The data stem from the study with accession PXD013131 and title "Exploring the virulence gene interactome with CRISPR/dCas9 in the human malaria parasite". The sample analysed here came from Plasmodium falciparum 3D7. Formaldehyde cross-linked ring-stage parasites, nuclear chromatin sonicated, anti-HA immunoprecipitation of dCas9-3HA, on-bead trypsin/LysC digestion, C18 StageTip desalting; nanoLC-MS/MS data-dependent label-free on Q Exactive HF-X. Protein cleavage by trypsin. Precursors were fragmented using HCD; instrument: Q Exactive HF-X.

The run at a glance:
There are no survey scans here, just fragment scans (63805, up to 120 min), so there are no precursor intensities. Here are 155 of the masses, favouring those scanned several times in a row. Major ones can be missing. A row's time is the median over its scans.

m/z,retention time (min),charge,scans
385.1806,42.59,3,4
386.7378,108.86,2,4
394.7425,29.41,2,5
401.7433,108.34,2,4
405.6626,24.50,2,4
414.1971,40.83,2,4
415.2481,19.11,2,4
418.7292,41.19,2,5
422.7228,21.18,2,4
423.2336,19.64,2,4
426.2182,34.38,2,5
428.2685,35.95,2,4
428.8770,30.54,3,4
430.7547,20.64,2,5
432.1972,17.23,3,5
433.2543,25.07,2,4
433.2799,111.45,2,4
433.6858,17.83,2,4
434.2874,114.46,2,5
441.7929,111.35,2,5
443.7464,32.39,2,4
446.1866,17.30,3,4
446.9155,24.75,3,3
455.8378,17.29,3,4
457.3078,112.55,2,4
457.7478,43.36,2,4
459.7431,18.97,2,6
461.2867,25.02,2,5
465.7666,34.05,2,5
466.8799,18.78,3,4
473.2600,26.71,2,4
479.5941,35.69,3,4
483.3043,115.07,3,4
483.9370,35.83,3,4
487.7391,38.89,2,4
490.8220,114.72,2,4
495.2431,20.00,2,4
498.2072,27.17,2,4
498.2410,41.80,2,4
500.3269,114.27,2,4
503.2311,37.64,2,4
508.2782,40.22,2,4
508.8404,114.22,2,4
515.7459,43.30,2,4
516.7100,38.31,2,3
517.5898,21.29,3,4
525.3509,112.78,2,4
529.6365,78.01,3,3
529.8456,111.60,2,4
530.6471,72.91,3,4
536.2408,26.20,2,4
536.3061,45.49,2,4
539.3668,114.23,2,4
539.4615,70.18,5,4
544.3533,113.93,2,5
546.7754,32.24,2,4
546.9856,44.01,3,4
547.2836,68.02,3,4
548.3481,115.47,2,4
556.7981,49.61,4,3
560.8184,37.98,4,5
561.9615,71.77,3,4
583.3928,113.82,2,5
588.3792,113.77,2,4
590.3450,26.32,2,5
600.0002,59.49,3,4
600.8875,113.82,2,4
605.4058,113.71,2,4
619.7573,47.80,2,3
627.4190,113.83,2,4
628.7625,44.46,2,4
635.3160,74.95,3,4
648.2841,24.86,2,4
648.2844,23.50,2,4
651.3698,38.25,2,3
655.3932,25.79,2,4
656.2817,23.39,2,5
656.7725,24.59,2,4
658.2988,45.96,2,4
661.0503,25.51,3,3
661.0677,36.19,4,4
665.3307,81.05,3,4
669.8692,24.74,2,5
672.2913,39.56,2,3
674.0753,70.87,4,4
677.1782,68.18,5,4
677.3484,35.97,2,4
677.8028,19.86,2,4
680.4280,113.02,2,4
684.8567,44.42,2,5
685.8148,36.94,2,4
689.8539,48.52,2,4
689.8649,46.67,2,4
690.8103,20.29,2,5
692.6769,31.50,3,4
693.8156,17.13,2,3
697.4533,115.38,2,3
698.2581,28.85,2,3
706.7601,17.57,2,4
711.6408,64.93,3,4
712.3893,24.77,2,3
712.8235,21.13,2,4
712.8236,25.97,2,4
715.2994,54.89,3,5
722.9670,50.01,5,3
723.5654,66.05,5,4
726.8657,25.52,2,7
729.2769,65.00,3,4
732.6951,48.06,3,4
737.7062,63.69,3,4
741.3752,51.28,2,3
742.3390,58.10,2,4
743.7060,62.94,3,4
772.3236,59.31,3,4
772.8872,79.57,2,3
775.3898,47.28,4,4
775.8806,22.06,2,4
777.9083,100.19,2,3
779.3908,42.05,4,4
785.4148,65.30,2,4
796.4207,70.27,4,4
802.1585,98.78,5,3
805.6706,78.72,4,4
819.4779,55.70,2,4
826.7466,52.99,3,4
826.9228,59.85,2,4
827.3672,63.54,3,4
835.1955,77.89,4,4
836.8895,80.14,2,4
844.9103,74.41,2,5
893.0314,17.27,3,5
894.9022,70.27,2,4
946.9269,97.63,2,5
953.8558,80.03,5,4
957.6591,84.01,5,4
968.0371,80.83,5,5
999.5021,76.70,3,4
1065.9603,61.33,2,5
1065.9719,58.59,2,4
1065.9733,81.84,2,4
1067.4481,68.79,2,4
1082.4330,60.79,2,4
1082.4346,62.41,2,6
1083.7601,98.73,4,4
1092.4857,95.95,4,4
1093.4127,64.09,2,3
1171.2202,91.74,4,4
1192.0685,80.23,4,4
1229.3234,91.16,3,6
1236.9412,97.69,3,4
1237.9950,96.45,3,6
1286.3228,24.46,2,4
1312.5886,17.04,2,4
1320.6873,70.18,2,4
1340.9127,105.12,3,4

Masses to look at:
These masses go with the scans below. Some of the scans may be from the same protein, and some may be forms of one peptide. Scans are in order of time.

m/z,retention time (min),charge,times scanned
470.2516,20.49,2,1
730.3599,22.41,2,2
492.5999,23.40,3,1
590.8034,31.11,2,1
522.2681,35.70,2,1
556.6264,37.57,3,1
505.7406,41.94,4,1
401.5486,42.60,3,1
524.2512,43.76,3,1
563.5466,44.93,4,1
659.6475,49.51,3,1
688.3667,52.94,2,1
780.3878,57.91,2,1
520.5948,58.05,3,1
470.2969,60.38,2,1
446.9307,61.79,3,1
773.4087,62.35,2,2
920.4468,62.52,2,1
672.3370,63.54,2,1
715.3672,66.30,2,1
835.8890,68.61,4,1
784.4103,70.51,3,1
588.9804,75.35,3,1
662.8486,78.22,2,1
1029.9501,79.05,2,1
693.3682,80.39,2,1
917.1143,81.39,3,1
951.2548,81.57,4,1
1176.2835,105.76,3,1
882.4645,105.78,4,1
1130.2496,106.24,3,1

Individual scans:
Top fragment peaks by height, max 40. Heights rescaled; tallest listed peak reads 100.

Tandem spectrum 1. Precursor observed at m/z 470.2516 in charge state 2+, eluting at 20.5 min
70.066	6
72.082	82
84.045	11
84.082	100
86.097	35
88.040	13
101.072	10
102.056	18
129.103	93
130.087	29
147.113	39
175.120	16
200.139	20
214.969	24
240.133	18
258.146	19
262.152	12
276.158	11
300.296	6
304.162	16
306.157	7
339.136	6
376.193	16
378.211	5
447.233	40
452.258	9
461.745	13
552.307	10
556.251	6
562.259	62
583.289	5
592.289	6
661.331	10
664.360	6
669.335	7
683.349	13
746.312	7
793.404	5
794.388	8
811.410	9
Ranked matches:
  KQMYIEK: almost certain
Protein: 60S acidic ribosomal protein P0 (PF3D7_1130200, Q8II61)
Interpreted peaks: K-NH3 immonium 84.082 | y1-H2O 129.103 | y1 147.113 | L/I immonium 86.097 | y1-NH3 130.087 | y2-H2O 258.146 | b2-NH3 240.133 | E immonium 102.056 | y5 683.349 | precursor-NH3++ 461.745 | y2 276.158 | E-H2O immonium 84.045 | Q immonium 101.072 | y4 552.307 | y6 811.410 | y6-NH3 794.388 | b5 664.360 | b6 793.404

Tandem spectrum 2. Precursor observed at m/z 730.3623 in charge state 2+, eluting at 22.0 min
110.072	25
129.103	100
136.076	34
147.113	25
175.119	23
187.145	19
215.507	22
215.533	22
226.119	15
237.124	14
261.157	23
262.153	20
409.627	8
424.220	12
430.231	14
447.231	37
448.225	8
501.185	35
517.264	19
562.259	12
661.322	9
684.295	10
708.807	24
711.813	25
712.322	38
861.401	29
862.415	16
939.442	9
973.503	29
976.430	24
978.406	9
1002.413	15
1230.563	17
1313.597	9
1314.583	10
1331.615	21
Ranked matches:
  KTYQNINSSYNK: almost certain
Protein: DnaJ protein, putative (PF3D7_0823800, Q8IB72)
Interpreted peaks: y1-H2O 129.103 | y6 712.322 | Y immonium 136.076 | y1 147.113 | y2 261.157 | y11 1331.615 | y10 1230.563 | y3 424.220 | y11-NH3 1314.583 | y8 939.442 | b11 1313.597

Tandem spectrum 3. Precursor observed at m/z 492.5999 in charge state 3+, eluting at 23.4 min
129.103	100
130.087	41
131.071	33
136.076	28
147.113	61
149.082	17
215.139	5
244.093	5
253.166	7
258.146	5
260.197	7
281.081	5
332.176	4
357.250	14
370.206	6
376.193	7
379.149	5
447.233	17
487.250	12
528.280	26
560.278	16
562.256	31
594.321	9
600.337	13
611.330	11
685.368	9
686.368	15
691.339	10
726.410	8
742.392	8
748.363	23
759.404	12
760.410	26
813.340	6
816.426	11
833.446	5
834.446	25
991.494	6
Ranked matches:
  IREEYGKDQPLK: almost certain
Protein: Adenosylhomocysteinase (PFE1050w, P50250)
Interpreted peaks: y1-H2O 129.103 | y1 147.113 | y1-NH3 130.087 | Y immonium 136.076 | b4 528.280 | b6 748.363 | b9++ 560.278 | y3 357.250 | y5 600.337 | b5 691.339 | y2 260.197 | b2-NH3 253.166 | b8 991.494

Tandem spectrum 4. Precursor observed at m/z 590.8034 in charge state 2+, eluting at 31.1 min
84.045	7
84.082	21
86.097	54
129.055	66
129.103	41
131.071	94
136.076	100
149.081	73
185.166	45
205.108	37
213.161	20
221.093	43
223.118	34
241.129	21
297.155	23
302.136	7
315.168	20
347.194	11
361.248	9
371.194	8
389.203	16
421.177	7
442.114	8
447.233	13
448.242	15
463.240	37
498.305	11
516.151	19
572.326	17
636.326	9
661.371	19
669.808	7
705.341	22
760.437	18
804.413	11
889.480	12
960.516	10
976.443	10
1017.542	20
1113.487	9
Ranked matches:
  YGAEVYHTLK: almost certain
Protein: Enolase (ENO, Q8IJN7)
Interpreted peaks: Y immonium 136.076 | L/I immonium 86.097 | b2 221.093 | y1-H2O 129.103 | K-NH3 immonium 84.082 | y9 1017.542 | y5 661.371 | y6 760.437 | y7 889.480 | y4 498.305 | y8 960.516 | y3 361.248 | b4 421.177 | E-H2O immonium 84.045

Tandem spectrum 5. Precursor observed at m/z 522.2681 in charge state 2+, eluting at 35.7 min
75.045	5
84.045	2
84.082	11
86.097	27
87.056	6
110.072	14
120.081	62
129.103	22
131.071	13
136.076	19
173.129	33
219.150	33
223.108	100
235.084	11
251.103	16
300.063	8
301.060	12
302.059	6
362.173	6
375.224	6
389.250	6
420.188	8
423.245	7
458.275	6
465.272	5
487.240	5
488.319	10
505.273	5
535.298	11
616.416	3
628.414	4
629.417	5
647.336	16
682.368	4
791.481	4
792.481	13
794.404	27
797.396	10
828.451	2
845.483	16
Ranked matches:
  FVDFPGHPK: highly likely
Protein: Signal recognition particle receptor subunit beta (PF3D7_1246800, Q8I4W4)
Interpreted peaks: F immonium 120.081 | a2 219.150 | y1-H2O 129.103 | H immonium 110.072 | y5 535.298 | K-NH3 immonium 84.082 | y7 797.396 | b3 362.173 | y6 682.368

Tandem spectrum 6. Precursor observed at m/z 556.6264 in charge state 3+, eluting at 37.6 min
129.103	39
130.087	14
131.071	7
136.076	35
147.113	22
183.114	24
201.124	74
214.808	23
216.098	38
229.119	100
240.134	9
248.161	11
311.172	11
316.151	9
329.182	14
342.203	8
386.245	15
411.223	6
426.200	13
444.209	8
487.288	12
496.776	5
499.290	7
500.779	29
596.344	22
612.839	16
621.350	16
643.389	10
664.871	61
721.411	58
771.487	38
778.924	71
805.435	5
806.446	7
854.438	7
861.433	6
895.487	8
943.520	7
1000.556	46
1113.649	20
Ranked matches: no peptide assigned

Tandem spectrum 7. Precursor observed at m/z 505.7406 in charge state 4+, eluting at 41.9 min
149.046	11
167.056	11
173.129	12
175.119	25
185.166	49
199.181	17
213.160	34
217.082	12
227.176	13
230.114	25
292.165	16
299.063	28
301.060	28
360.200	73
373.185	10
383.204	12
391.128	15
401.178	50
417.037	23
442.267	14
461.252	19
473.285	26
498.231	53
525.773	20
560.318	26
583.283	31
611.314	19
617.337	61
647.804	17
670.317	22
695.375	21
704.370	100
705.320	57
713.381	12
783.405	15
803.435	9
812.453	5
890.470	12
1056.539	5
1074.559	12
Ranked matches:
  DREPIDEDEMRITSTGR: almost certain
Protein: DNA/RNA-binding protein ALBA1 (ALBA1, Q8IAX8)
Interpreted peaks: y12++ 705.320 | b4 498.231 | b3 401.178 | y10++ 583.283 | y1 175.119 | y9++ 525.773 | y8++ 461.252 | b5 611.314 | y11++ 647.804 | int(REP) 383.204 | a3 373.185

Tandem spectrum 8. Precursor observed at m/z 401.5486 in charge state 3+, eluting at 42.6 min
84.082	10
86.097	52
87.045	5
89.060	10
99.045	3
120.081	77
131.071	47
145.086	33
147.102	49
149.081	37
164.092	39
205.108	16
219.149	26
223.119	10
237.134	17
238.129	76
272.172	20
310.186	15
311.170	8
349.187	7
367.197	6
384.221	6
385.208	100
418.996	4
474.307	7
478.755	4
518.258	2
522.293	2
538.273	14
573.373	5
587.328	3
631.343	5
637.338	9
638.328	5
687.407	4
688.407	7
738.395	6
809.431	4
Ranked matches:
  FVFATVHEPR: almost certain
Protein: Uncharacterized protein (PF3D7_1419400, Q8ILQ6)
Interpreted peaks: F immonium 120.081 | a2 219.149 | y2 272.172 | y4 538.273 | y5 637.338 | y6 738.395 | y7 809.431 | y8++ 478.755

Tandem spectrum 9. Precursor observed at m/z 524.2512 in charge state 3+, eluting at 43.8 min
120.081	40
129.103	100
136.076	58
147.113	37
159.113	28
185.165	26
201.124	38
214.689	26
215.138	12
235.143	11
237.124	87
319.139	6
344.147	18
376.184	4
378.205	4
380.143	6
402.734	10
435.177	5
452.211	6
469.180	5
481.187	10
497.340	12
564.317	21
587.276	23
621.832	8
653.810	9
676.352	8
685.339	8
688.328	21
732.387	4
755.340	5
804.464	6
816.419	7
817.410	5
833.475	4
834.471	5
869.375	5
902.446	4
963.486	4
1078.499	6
Ranked matches:
  TYDLDFKTPNNDK: almost certain
Protein: Enolase (ENO, Q8IJN7)
Interpreted peaks: y1-H2O 129.103 | a2 237.124 | Y immonium 136.076 | F immonium 120.081 | y1 147.113 | y5 587.276 | y6 688.328 | int(DLD) 344.147 | y11++ 653.810 | y7 816.419 | b3 380.143 | y9 1078.499 | b6 755.340 | y3 376.184 | y8 963.486

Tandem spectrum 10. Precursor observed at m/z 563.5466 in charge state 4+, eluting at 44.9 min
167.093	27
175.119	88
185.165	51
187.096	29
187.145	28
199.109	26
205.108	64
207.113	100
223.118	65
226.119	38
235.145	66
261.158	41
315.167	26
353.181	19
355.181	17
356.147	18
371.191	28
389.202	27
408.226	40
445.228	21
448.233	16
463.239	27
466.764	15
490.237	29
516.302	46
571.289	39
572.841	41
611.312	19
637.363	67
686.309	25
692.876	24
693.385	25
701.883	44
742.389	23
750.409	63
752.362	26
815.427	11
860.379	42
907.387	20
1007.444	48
Ranked matches:
  YVKEMTPEEIVNSRPFRR: highly likely
Protein: DNA/RNA-binding protein ALBA1 (ALBA1, Q8IAX8)
Interpreted peaks: y1 175.119 | y10++ 637.363 | a2 235.145 | y12++ 750.409 | y8++ 516.302 | y11++ 701.883 | y9++ 572.841 | int(KEMT) 490.237 | b6 752.362 | y11-H2O++ 692.876 | int(PEE) 356.147 | y7++ 466.764

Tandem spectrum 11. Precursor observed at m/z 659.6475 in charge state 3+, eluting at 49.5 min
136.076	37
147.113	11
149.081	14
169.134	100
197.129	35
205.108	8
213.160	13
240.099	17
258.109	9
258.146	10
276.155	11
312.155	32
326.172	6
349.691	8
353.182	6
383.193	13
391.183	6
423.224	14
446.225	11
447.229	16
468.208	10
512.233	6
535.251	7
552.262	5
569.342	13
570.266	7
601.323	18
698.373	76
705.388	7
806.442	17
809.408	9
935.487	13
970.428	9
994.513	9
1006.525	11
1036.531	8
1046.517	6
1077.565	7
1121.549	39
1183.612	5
Ranked matches:
  EQLDMKDAGYQPPLDEK: highly likely
Protein: DNA/RNA-binding protein ALBA1 (ALBA1, Q8IAX8)
Interpreted peaks: y6 698.373 | Y immonium 136.076 | y5 601.323 | b2-H2O 240.099 | int(PPLD) 423.224 | y2 276.155 | y1 147.113 | b4-H2O 468.208 | y2-H2O 258.146 | b2 258.109 | y7-NH3 809.408 | b9-H2O 970.428 | y6++ 349.691 | b3-H2O 353.182 | y9 1046.517 | int(PLD) 326.172 | y3 391.183

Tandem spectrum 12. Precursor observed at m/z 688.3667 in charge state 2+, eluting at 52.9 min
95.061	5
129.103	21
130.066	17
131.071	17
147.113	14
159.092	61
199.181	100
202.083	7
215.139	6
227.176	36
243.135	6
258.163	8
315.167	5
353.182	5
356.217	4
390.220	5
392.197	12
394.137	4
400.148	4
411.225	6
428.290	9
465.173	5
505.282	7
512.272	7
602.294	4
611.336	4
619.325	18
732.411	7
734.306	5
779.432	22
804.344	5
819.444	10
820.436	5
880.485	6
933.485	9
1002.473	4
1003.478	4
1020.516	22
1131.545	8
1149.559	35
Ranked matches:
  LIESNSINLNMK: almost certain
Protein: DnaJ protein, putative (PF3D7_0823800, Q8IB72)
Interpreted peaks: a2 199.181 | b2 227.176 | y10 1149.559 | y9 1020.516 | y1-H2O 129.103 | y5 619.325 | y1 147.113 | y3 392.197 | y7 819.444 | y8 933.485 | y10-H2O 1131.545 | y4 505.282 | y6 732.411 | int(SN) 202.083 | int(IE-CO) 215.139 | int(IE) 243.135 | int(NSI) 315.167 | y5-NH3 602.294 | b3 356.217

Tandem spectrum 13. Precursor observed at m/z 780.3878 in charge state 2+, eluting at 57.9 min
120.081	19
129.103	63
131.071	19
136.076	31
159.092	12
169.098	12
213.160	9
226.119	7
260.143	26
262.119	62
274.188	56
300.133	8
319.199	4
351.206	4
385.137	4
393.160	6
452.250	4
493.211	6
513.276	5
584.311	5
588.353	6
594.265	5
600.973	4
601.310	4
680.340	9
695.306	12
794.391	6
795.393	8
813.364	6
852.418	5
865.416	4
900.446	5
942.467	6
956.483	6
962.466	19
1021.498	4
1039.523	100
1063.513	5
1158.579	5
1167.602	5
Ranked matches:
  FNMKPFSYGVDVR: almost certain
Protein: 60S acidic ribosomal protein P0 (PF3D7_1130200, Q8II61)
Interpreted peaks: y9 1039.523 | b2 262.119 | y2 274.188 | Y immonium 136.076 | int(MK) 260.143 | F immonium 120.081 | y7 795.393 | y8 942.467 | b3 393.160 | y10++ 584.311 | b7 852.418

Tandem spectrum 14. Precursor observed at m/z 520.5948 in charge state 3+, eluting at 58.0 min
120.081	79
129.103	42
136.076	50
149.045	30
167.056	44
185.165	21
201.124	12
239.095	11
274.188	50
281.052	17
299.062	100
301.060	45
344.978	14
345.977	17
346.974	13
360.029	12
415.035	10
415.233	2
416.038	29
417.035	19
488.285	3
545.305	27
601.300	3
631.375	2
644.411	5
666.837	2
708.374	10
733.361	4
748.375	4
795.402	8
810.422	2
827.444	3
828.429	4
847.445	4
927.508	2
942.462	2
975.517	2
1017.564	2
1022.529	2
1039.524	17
Same neutral mass as scan 13, in a different charge state and at about the same time. The peaks in common include scan 13's y2, y7, y8 and y9.
Ranked matches:
  FNMKPFSYGVDVR: almost certain
Protein: 60S acidic ribosomal protein P0 (PF3D7_1130200, Q8II61)
Interpreted peaks: F immonium 120.081 | y2 274.188 | Y immonium 136.076 | y5 545.305 | y9 1039.524 | y6 708.374 | y7 795.402 | y4 488.285 | y8 942.462

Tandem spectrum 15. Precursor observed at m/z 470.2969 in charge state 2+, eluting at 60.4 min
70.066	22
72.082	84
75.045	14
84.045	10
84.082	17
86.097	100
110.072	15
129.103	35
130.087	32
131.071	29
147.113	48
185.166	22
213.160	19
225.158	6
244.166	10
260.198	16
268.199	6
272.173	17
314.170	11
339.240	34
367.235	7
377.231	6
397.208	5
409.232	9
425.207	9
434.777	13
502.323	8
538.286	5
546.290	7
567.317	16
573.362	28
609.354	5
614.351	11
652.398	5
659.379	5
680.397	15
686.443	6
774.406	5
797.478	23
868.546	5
Ranked matches:
  AVT(-18.01)LAEIIK: highly likely
Protein: DNA/RNA-binding protein ALBA1 (ALBA1, Q8IAX8)
Interpreted peaks: L/I immonium 86.097 | V immonium 72.082 | y1 147.113 | y1-H2O 129.103 | a4 339.240 | y1-NH3 130.087 | y5 573.362 | K-NH3 immonium 84.082 | y2 260.198 | b6 567.317 | b7 680.397 | y8++ 434.777 | int(LAE) 314.170 | E-H2O immonium 84.045 | y4 502.323 | b4 367.235 | y6 686.443 | int(T(-18.01)LAE) 397.208 | y8 868.546

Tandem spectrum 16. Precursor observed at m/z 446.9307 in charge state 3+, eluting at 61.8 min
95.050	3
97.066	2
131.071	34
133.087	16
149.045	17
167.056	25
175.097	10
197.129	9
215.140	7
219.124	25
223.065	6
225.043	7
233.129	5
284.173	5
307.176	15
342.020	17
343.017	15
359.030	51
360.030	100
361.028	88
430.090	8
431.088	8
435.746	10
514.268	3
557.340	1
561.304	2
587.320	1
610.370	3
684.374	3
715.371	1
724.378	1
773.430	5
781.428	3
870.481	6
Ranked matches:
  EIILPYNLVHK: highly likely
Protein: Serine/threonine-protein phosphatase (PF3D7_1423300, Q8ILL9)
Interpreted peaks: y7++ 435.746 | a2 215.140 | y7 870.481 | y6 773.430 | y2 284.173 | y5 610.370
Likely co-fragmented peptide: KGFEVPGLYGFK, 3+, precursor 447.91. Ions: y4 514.268 | b5 561.304 | y6 684.374 | y7 781.428

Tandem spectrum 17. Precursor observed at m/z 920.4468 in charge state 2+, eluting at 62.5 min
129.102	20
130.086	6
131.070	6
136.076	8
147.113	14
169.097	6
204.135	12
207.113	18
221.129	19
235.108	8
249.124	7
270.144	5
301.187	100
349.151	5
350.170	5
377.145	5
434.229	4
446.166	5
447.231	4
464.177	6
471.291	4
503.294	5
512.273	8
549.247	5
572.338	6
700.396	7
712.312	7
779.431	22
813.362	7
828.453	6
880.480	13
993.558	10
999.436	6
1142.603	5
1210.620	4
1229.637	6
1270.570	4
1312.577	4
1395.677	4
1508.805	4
Ranked matches:
  SFGGDFSNTVQGATGIPGK: almost certain
Protein: Uncharacterized protein (PF3D7_0730800.1, Q8IBF3)
Interpreted peaks: y3 301.187 | y1-H2O 129.102 | a2 207.113 | y1 147.113 | y2 204.135 | b2 235.108 | y8 700.396 | y1-NH3 130.086 | y6 572.338 | b5 464.177 | y13 1229.637 | y9 828.453 | b5-H2O 446.166 | y12 1142.603 | b4 349.151 | int(FGGD) 377.145 | y5 471.291

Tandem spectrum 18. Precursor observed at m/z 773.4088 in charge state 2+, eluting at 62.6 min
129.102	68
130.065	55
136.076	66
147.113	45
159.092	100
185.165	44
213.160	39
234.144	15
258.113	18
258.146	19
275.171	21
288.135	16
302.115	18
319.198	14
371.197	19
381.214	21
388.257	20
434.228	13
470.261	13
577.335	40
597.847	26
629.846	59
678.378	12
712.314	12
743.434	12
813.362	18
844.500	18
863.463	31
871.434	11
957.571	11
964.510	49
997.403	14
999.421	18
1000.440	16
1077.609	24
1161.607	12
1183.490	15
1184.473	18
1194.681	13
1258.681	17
Ranked matches:
  WTPGM(+15.99)LTNQIIQK: almost certain
Protein: Small ribosomal subunit protein uS2 (RPS2, Q8IJD4)
Interpreted peaks: W immonium 159.092 | y1-H2O 129.102 | y11++ 629.846 | y1 147.113 | y11-CH4SO++ 597.847 | y2 275.171 | y3 388.257 | y2-NH3 258.146 | int(PGM(+15.99)) 302.115 | y7 844.500 | y11 1258.681 | b2 288.135 | y11-CH4SO 1194.681 | y6 743.434 | y8 957.571

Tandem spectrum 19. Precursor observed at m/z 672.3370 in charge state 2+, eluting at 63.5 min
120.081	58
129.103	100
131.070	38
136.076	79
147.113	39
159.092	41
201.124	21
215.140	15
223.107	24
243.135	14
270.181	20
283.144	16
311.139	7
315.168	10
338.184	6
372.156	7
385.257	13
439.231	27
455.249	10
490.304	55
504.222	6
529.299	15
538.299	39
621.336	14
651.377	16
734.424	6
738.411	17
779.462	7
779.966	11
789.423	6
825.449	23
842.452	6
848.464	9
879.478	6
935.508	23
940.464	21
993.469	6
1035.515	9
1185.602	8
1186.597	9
Ranked matches:
  SASYSNIMPFVK: almost certain
Protein: Claudin-like apicomplexan microneme protein, putative (PF3D7_1030200, Q8IJA3)
Interpreted peaks: y1-H2O 129.103 | Y immonium 136.076 | F immonium 120.081 | y4 490.304 | y1 147.113 | y8 935.508 | y5 621.336 | int(SNI) 315.168 | y7 848.464 | y10 13C 1186.597 | y10 1185.602 | y6 734.424

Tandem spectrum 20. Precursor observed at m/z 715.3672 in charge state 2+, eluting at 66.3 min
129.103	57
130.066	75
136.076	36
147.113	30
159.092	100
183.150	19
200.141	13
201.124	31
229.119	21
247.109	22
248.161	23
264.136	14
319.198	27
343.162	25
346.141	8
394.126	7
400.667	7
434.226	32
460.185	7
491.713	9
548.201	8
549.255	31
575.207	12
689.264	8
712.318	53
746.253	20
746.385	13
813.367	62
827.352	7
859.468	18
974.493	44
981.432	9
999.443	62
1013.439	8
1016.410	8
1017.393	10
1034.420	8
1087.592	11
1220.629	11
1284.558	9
Ranked matches:
  DLNIDLSNEQIR: highly likely
Protein: Serine/threonine-protein phosphatase (PF3D7_1423300, Q8ILL9)
Interpreted peaks: y8 974.493 | a2 201.124 | b3 343.162 | b2 229.119 | y7 859.468 | y6 746.385 | y9 1087.592

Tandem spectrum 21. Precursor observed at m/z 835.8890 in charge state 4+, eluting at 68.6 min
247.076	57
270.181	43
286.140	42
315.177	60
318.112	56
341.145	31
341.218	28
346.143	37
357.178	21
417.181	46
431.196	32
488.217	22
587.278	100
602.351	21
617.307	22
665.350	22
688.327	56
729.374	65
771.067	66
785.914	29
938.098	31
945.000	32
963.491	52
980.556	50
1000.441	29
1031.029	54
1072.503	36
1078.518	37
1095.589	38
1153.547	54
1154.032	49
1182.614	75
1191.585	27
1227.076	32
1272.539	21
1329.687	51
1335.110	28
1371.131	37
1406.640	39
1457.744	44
Compared with scan 9, the neutral mass is about 1769.80 Da heavier. The peaks in common include that scan's y5, y6, y8 and y9.
Ranked matches:
  IAMDVAASEFYNSENKTYDLDFKTPNNDK: highly likely
Protein: Enolase (ENO, Q8IJN7)
Interpreted peaks: y5 587.278 | int(AMD) 318.112 | y6 688.327 | y19++ 1153.547 | y8 963.491 | int(AMDV) 417.181 | int(DVA) 286.140 | y9 1078.518 | int(MDV) 346.143 | y20++ 1227.076 | b4 431.196 | y22++ 1335.110 | y10 1191.585 | int(DVAA) 357.178

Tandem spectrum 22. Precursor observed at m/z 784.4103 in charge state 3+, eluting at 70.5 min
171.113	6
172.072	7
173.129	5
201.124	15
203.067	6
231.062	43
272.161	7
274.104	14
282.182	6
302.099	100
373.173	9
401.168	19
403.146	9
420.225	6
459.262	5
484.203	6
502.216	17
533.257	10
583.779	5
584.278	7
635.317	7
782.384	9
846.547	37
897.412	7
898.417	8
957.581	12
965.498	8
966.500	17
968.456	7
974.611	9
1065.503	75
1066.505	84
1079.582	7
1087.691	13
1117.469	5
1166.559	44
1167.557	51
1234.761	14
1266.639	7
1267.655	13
Ranked matches:
  NGSEETEEQLFIQPVYVLKK: highly likely
Protein: DnaJ protein, putative (PF3D7_0823800, Q8IB72)
Interpreted peaks: y7 846.547 | y10 1234.761 | y9 1087.691 | y8-NH3 957.581 | y8 974.611 | b2 172.072 | b10 1117.469

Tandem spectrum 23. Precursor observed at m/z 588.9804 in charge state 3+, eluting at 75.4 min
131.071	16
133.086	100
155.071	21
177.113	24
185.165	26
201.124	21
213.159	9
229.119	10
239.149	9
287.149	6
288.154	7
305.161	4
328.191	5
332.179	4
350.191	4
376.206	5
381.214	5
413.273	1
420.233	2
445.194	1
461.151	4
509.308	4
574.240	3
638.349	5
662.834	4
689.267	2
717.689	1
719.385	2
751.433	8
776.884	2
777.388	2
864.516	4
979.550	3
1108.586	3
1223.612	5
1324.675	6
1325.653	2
Ranked matches:
  VLDITDEDILEKFSK: almost certain
Protein: 60S acidic ribosomal protein P0 (PF3D7_1130200, Q8II61)
Interpreted peaks: a2 185.165 | b2 213.159 | y6 751.433 | y11 1324.675 | y10 1223.612 | b3 328.191 | y3 381.214 | y5 638.349 | y11++ 662.834 | y4 509.308 | int(TDED) 461.151 | y7 864.516 | y8 979.550 | y9 1108.586 | y13++ 13C 777.388 | y13++ 776.884 | int(DITD) 445.194

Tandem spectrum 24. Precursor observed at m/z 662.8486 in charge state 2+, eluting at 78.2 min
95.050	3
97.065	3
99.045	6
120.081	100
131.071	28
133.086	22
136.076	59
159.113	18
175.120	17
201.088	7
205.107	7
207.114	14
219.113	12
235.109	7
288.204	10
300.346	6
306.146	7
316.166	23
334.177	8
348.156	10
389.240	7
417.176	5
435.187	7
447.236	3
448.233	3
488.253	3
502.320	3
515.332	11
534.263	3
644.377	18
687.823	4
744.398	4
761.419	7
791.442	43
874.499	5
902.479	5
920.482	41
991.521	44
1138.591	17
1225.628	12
Ranked matches:
  VSFAEFEQVLR: almost certain
Protein: Serine/threonine-protein phosphatase (PF3D7_1423300, Q8ILL9)
Interpreted peaks: F immonium 120.081 | y8 991.521 | y6 791.442 | y7 920.482 | b3-H2O 316.166 | a2 159.113 | y5 644.377 | y9 1138.591 | y1 175.120 | int(SF-CO) 207.114 | y10 1225.628 | int(FA) 219.113 | y4 515.332 | y2 288.204 | int(FAE) 348.156 | b3 334.177 | int(SFAE) 435.187 | int(AE) 201.088 | int(SF) 235.109 | int(SFA) 306.146 | y7-H2O 902.479 | b5 534.263

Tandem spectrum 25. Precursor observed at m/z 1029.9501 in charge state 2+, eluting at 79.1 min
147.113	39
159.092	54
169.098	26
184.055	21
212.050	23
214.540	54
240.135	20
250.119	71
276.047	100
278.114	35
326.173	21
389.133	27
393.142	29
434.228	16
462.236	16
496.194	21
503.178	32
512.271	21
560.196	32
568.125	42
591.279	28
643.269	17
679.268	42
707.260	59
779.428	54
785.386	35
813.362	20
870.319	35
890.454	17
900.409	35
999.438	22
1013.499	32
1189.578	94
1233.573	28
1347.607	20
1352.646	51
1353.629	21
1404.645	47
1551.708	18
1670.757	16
Ranked matches:
  NYDNFGNGYLDYNDFVK isolated at M+1: almost certain
Protein: Serine/threonine-protein phosphatase (PF3D7_1423300, Q8ILL9)
Interpreted peaks: a2 250.119 | y12 1404.645 | y1 147.113 | y7 900.409 | y6 785.386 | b2 278.114 | y8 1013.499 | b3 393.142 | y10 1233.573 | y11 1347.607 | y13 1551.708

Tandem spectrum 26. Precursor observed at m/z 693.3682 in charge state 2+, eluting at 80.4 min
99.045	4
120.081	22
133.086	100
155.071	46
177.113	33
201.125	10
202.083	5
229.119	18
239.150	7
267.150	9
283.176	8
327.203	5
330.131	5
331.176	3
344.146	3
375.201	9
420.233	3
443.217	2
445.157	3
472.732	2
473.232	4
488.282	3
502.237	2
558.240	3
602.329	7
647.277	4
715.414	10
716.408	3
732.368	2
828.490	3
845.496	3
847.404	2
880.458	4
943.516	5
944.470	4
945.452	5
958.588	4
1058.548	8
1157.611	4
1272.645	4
Ranked matches:
  IDVDDILNLNNK: almost certain
Protein: DNA replication ATP-dependent helicase/nuclease DNA2, putative (PF3D7_1106700, Q8IIT6)
Interpreted peaks: b2 229.119 | a2 201.125 | y6 715.414 | y3 375.201 | y9 1058.548 | y5 602.329 | int(DVD) 330.131 | y8 943.516 | y11 1272.645 | b8-H2O 880.458 | y10 1157.611 | int(DDI) 344.146 | y7 828.490 | y4 488.282 | b5 558.240 | int(DVDD) 445.157 | b4 443.217

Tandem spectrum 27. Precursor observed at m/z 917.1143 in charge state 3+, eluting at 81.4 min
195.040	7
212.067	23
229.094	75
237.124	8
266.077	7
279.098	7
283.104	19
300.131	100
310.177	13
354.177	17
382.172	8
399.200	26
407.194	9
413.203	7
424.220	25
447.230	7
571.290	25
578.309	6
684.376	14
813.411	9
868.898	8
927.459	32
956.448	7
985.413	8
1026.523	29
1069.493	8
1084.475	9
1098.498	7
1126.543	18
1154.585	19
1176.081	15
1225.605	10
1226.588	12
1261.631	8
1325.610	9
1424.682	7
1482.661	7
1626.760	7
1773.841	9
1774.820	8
Ranked matches:
  NNAVVGNIGHFDDEIQVNELFNYK: almost certain
Protein: Adenosylhomocysteinase (PFE1050w, P50250)
Interpreted peaks: b3 300.131 | b2 229.094 | y7 927.459 | y8 1026.523 | b4 399.200 | y4 571.290 | y3 424.220 | b2-NH3 212.067 | b3-NH3 283.104 | y9 1154.585 | y19++ 1126.543 | y20++ 1176.081 | y5 684.376 | y2 310.177 | y21++ 1225.605 | y6 813.411 | y14 1773.841 | y3-NH3 407.194 | b4-NH3 382.172 | y13 1626.760 | b14 1482.661

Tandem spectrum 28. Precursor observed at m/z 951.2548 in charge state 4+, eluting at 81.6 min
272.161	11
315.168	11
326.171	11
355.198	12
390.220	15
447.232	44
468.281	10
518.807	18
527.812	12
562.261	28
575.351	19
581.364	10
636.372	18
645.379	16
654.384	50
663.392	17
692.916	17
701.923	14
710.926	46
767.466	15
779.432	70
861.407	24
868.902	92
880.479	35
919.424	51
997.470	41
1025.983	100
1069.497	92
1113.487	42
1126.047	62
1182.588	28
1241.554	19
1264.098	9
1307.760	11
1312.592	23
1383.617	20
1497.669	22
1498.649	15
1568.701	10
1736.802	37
Ranked matches: unassigned

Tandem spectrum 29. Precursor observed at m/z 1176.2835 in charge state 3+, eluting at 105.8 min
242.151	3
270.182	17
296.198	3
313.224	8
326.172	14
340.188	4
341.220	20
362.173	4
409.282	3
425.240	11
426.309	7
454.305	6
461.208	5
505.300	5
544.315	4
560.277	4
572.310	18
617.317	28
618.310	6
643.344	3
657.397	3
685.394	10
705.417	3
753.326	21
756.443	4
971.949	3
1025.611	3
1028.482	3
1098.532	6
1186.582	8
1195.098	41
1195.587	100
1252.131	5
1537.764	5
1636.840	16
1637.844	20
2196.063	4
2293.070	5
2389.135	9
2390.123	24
Ranked matches:
  LGVIAPIDVFIPPGPTGMDPSHTSFFQSLGISTK: about even
Protein: 60S acidic ribosomal protein P0 (PF3D7_1130200, Q8II61), if the peptide is right
Interpreted peaks: int(GVIA) 341.220 | y15 13C 1637.844 | int(PIDVF) 572.310 | b3 270.182 | y15 1636.840 | int(PID) 326.172 | int(PIDV) 425.240 | int(PIDVFI) 685.394 | a5 426.309 | b5 454.305 | y5 505.300 | int(DVF) 362.173 | b10 1025.611 | y7 705.417

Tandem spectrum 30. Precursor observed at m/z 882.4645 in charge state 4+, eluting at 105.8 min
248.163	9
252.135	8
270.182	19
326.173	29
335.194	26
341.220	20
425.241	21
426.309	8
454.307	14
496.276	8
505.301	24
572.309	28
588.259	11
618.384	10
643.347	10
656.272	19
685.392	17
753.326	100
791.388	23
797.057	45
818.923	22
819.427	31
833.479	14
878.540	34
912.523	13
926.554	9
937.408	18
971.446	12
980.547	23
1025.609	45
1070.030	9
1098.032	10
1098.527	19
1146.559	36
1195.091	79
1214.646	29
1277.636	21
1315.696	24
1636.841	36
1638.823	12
Ranked matches:
  LGVIAPIDVFIPPGPTGMDPSHTSFFQSLGISTK: highly likely
Protein: 60S acidic ribosomal protein P0 (PF3D7_1130200, Q8II61)
Interpreted peaks: y23++ 1195.091 | y23+++ 797.057 | b10 1025.609 | y22++ 1146.559 | y15 1636.841 | b9 878.540 | y15++ 13C 819.427 | int(PID) 326.173 | y11 1214.646 | int(PIDVF) 572.309 | y3 335.194 | y5 505.301 | y12 1315.696 | y9 980.547 | y15++ 818.923 | int(PIDV) 425.241 | int(GVIA) 341.220 | b3 270.182 | y21++ 13C 1098.527 | int(PIDVFI) 685.392 | y8 833.479 | b5 454.307 | y21++ 1098.032 | y6 618.384 | y2 248.163 | a5 426.309 | int(PPG) 252.135

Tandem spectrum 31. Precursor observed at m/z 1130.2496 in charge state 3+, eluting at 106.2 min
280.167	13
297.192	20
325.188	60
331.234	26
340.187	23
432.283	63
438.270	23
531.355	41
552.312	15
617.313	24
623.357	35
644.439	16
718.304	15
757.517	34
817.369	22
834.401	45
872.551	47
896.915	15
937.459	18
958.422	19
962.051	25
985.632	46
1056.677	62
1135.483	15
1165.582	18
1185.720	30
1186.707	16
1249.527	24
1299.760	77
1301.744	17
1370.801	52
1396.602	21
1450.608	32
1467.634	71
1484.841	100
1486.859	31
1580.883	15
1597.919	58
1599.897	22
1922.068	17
Ranked matches:
  YGIDATNVGDEGGFAPNILNANEALDLLVTAIK: almost certain
Protein: Enolase (ENO, Q8IJN7)
Interpreted peaks: y14 1484.841 | y12 1299.760 | b15 1467.634 | y4 432.283 | y10 1056.677 | int(PNI) 325.188 | y15 1597.919 | y13 1370.801 | y8 872.551 | y9 985.632 | b8 834.401 | y5 531.355 | int(PNILNA) 623.357 | y7 757.517 | b15-NH3 1450.608 | y11 1185.720 | y3 331.234 | b13 1249.527 | int(PNIL) 438.270 | b8-NH3 817.369 | b14 1396.602 | y18 1922.068 | y6 644.439 | int(PNILN) 552.312 | b7-NH3 718.304 | b11 1135.483 | y15-NH3 1580.883

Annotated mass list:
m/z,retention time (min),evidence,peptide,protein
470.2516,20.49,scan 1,KQMYIEK,60S acidic ribosomal protein P0 (Q8II61)
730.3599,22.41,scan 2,KTYQNINSSYNK,"DnaJ protein, putative (Q8IB72)"
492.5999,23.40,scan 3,IREEYGKDQPLK,PFE1050w
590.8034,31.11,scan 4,YGAEVYHTLK,ENO
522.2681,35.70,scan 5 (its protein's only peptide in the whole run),FVDFPGHPK,Signal recognition particle receptor subunit beta (Q8I4W4) (rests on one peptide)
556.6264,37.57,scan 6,no label,-
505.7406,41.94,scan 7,DREPIDEDEMRITSTGR,ALBA1
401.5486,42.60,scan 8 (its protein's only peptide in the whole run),FVFATVHEPR,Uncharacterized protein (Q8ILQ6) (rests on one peptide)
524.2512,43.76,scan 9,TYDLDFKTPNNDK,ENO
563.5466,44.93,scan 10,YVKEMTPEEIVNSRPFRR,ALBA1
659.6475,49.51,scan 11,EQLDMKDAGYQPPLDEK,ALBA1
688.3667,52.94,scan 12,LIESNSINLNMK,"DnaJ protein, putative (Q8IB72)"
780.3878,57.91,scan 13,FNMKPFSYGVDVR,60S acidic ribosomal protein P0 (Q8II61)
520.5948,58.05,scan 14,FNMKPFSYGVDVR,60S acidic ribosomal protein P0 (Q8II61)
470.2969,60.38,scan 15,AVT(-18.01)LAEIIK,ALBA1
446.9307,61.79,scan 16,EIILPYNLVHK,Serine/threonine-protein phosphatase (Q8ILL9)
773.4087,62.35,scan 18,WTPGM(+15.99)LTNQIIQK,RPS2
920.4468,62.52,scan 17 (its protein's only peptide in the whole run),SFGGDFSNTVQGATGIPGK,Uncharacterized protein (Q8IBF3) (rests on one peptide)
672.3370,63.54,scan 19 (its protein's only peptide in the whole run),SASYSNIMPFVK,"Claudin-like apicomplexan microneme protein, putative (Q8IJA3) (rests on one peptide)"
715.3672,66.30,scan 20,DLNIDLSNEQIR,Serine/threonine-protein phosphatase (Q8ILL9)
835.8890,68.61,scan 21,IAMDVAASEFYNSENKTYDLDFKTPNNDK,ENO
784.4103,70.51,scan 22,NGSEETEEQLFIQPVYVLKK,"DnaJ protein, putative (Q8IB72)"
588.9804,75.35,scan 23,VLDITDEDILEKFSK,60S acidic ribosomal protein P0 (Q8II61)
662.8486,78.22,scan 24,VSFAEFEQVLR,Serine/threonine-protein phosphatase (Q8ILL9)
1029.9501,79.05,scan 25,NYDNFGNGYLDYNDFVK isolated at M+1,Serine/threonine-protein phosphatase (Q8ILL9)
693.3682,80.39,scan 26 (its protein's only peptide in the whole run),IDVDDILNLNNK,"DNA replication ATP-dependent helicase/nuclease DNA2, putative (Q8IIT6) (rests on one peptide)"
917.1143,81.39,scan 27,NNAVVGNIGHFDDEIQVNELFNYK,PFE1050w
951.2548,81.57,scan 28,no label,-
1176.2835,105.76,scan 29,LGVIAPIDVFIPPGPTGMDPSHTSFFQSLGISTK (uncertain),"60S acidic ribosomal protein P0 (Q8II61), if the peptide is right"
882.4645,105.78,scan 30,LGVIAPIDVFIPPGPTGMDPSHTSFFQSLGISTK,60S acidic ribosomal protein P0 (Q8II61)
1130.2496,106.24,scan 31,YGIDATNVGDEGGFAPNILNANEALDLLVTAIK,ENO

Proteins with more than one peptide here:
- Scans 1, 13, 14, 23 and 30: 4 peptides of 60S acidic ribosomal protein P0 (PF3D7_1130200, Q8II61). These scans cover residues 10-16, 113-146, 178-190 and 203-217 of its 316 residues. Scan 29 may belong here too.
- Scans 2, 12 and 22: 3 peptides of DnaJ protein, putative (PF3D7_0823800, Q8IB72). These scans cover residues 182-193, 471-482 and 487-506 of its 655 residues.
- Scans 3 and 27: 2 peptides of Adenosylhomocysteinase (PFE1050w, P50250). These scans cover residues 34-45 and 336-359 of its 479 residues.
- Scans 4, 9, 21 and 31: 4 peptides of Enolase (ENO, Q8IJN7). These scans cover residues 192-201, 208-240 and 250-278 of its 446 residues.
- Scans 7, 10, 11 and 15: 4 peptides of DNA/RNA-binding protein ALBA1 (ALBA1, Q8IAX8). These scans cover residues 4-20, 52-60 and 107-141 of its 248 residues.
- Scans 16, 20, 24 and 25: 4 peptides of Serine/threonine-protein phosphatase (PF3D7_1423300, Q8ILL9). These scans cover residues 200-210, 662-684 and 789-805 of its 959 residues.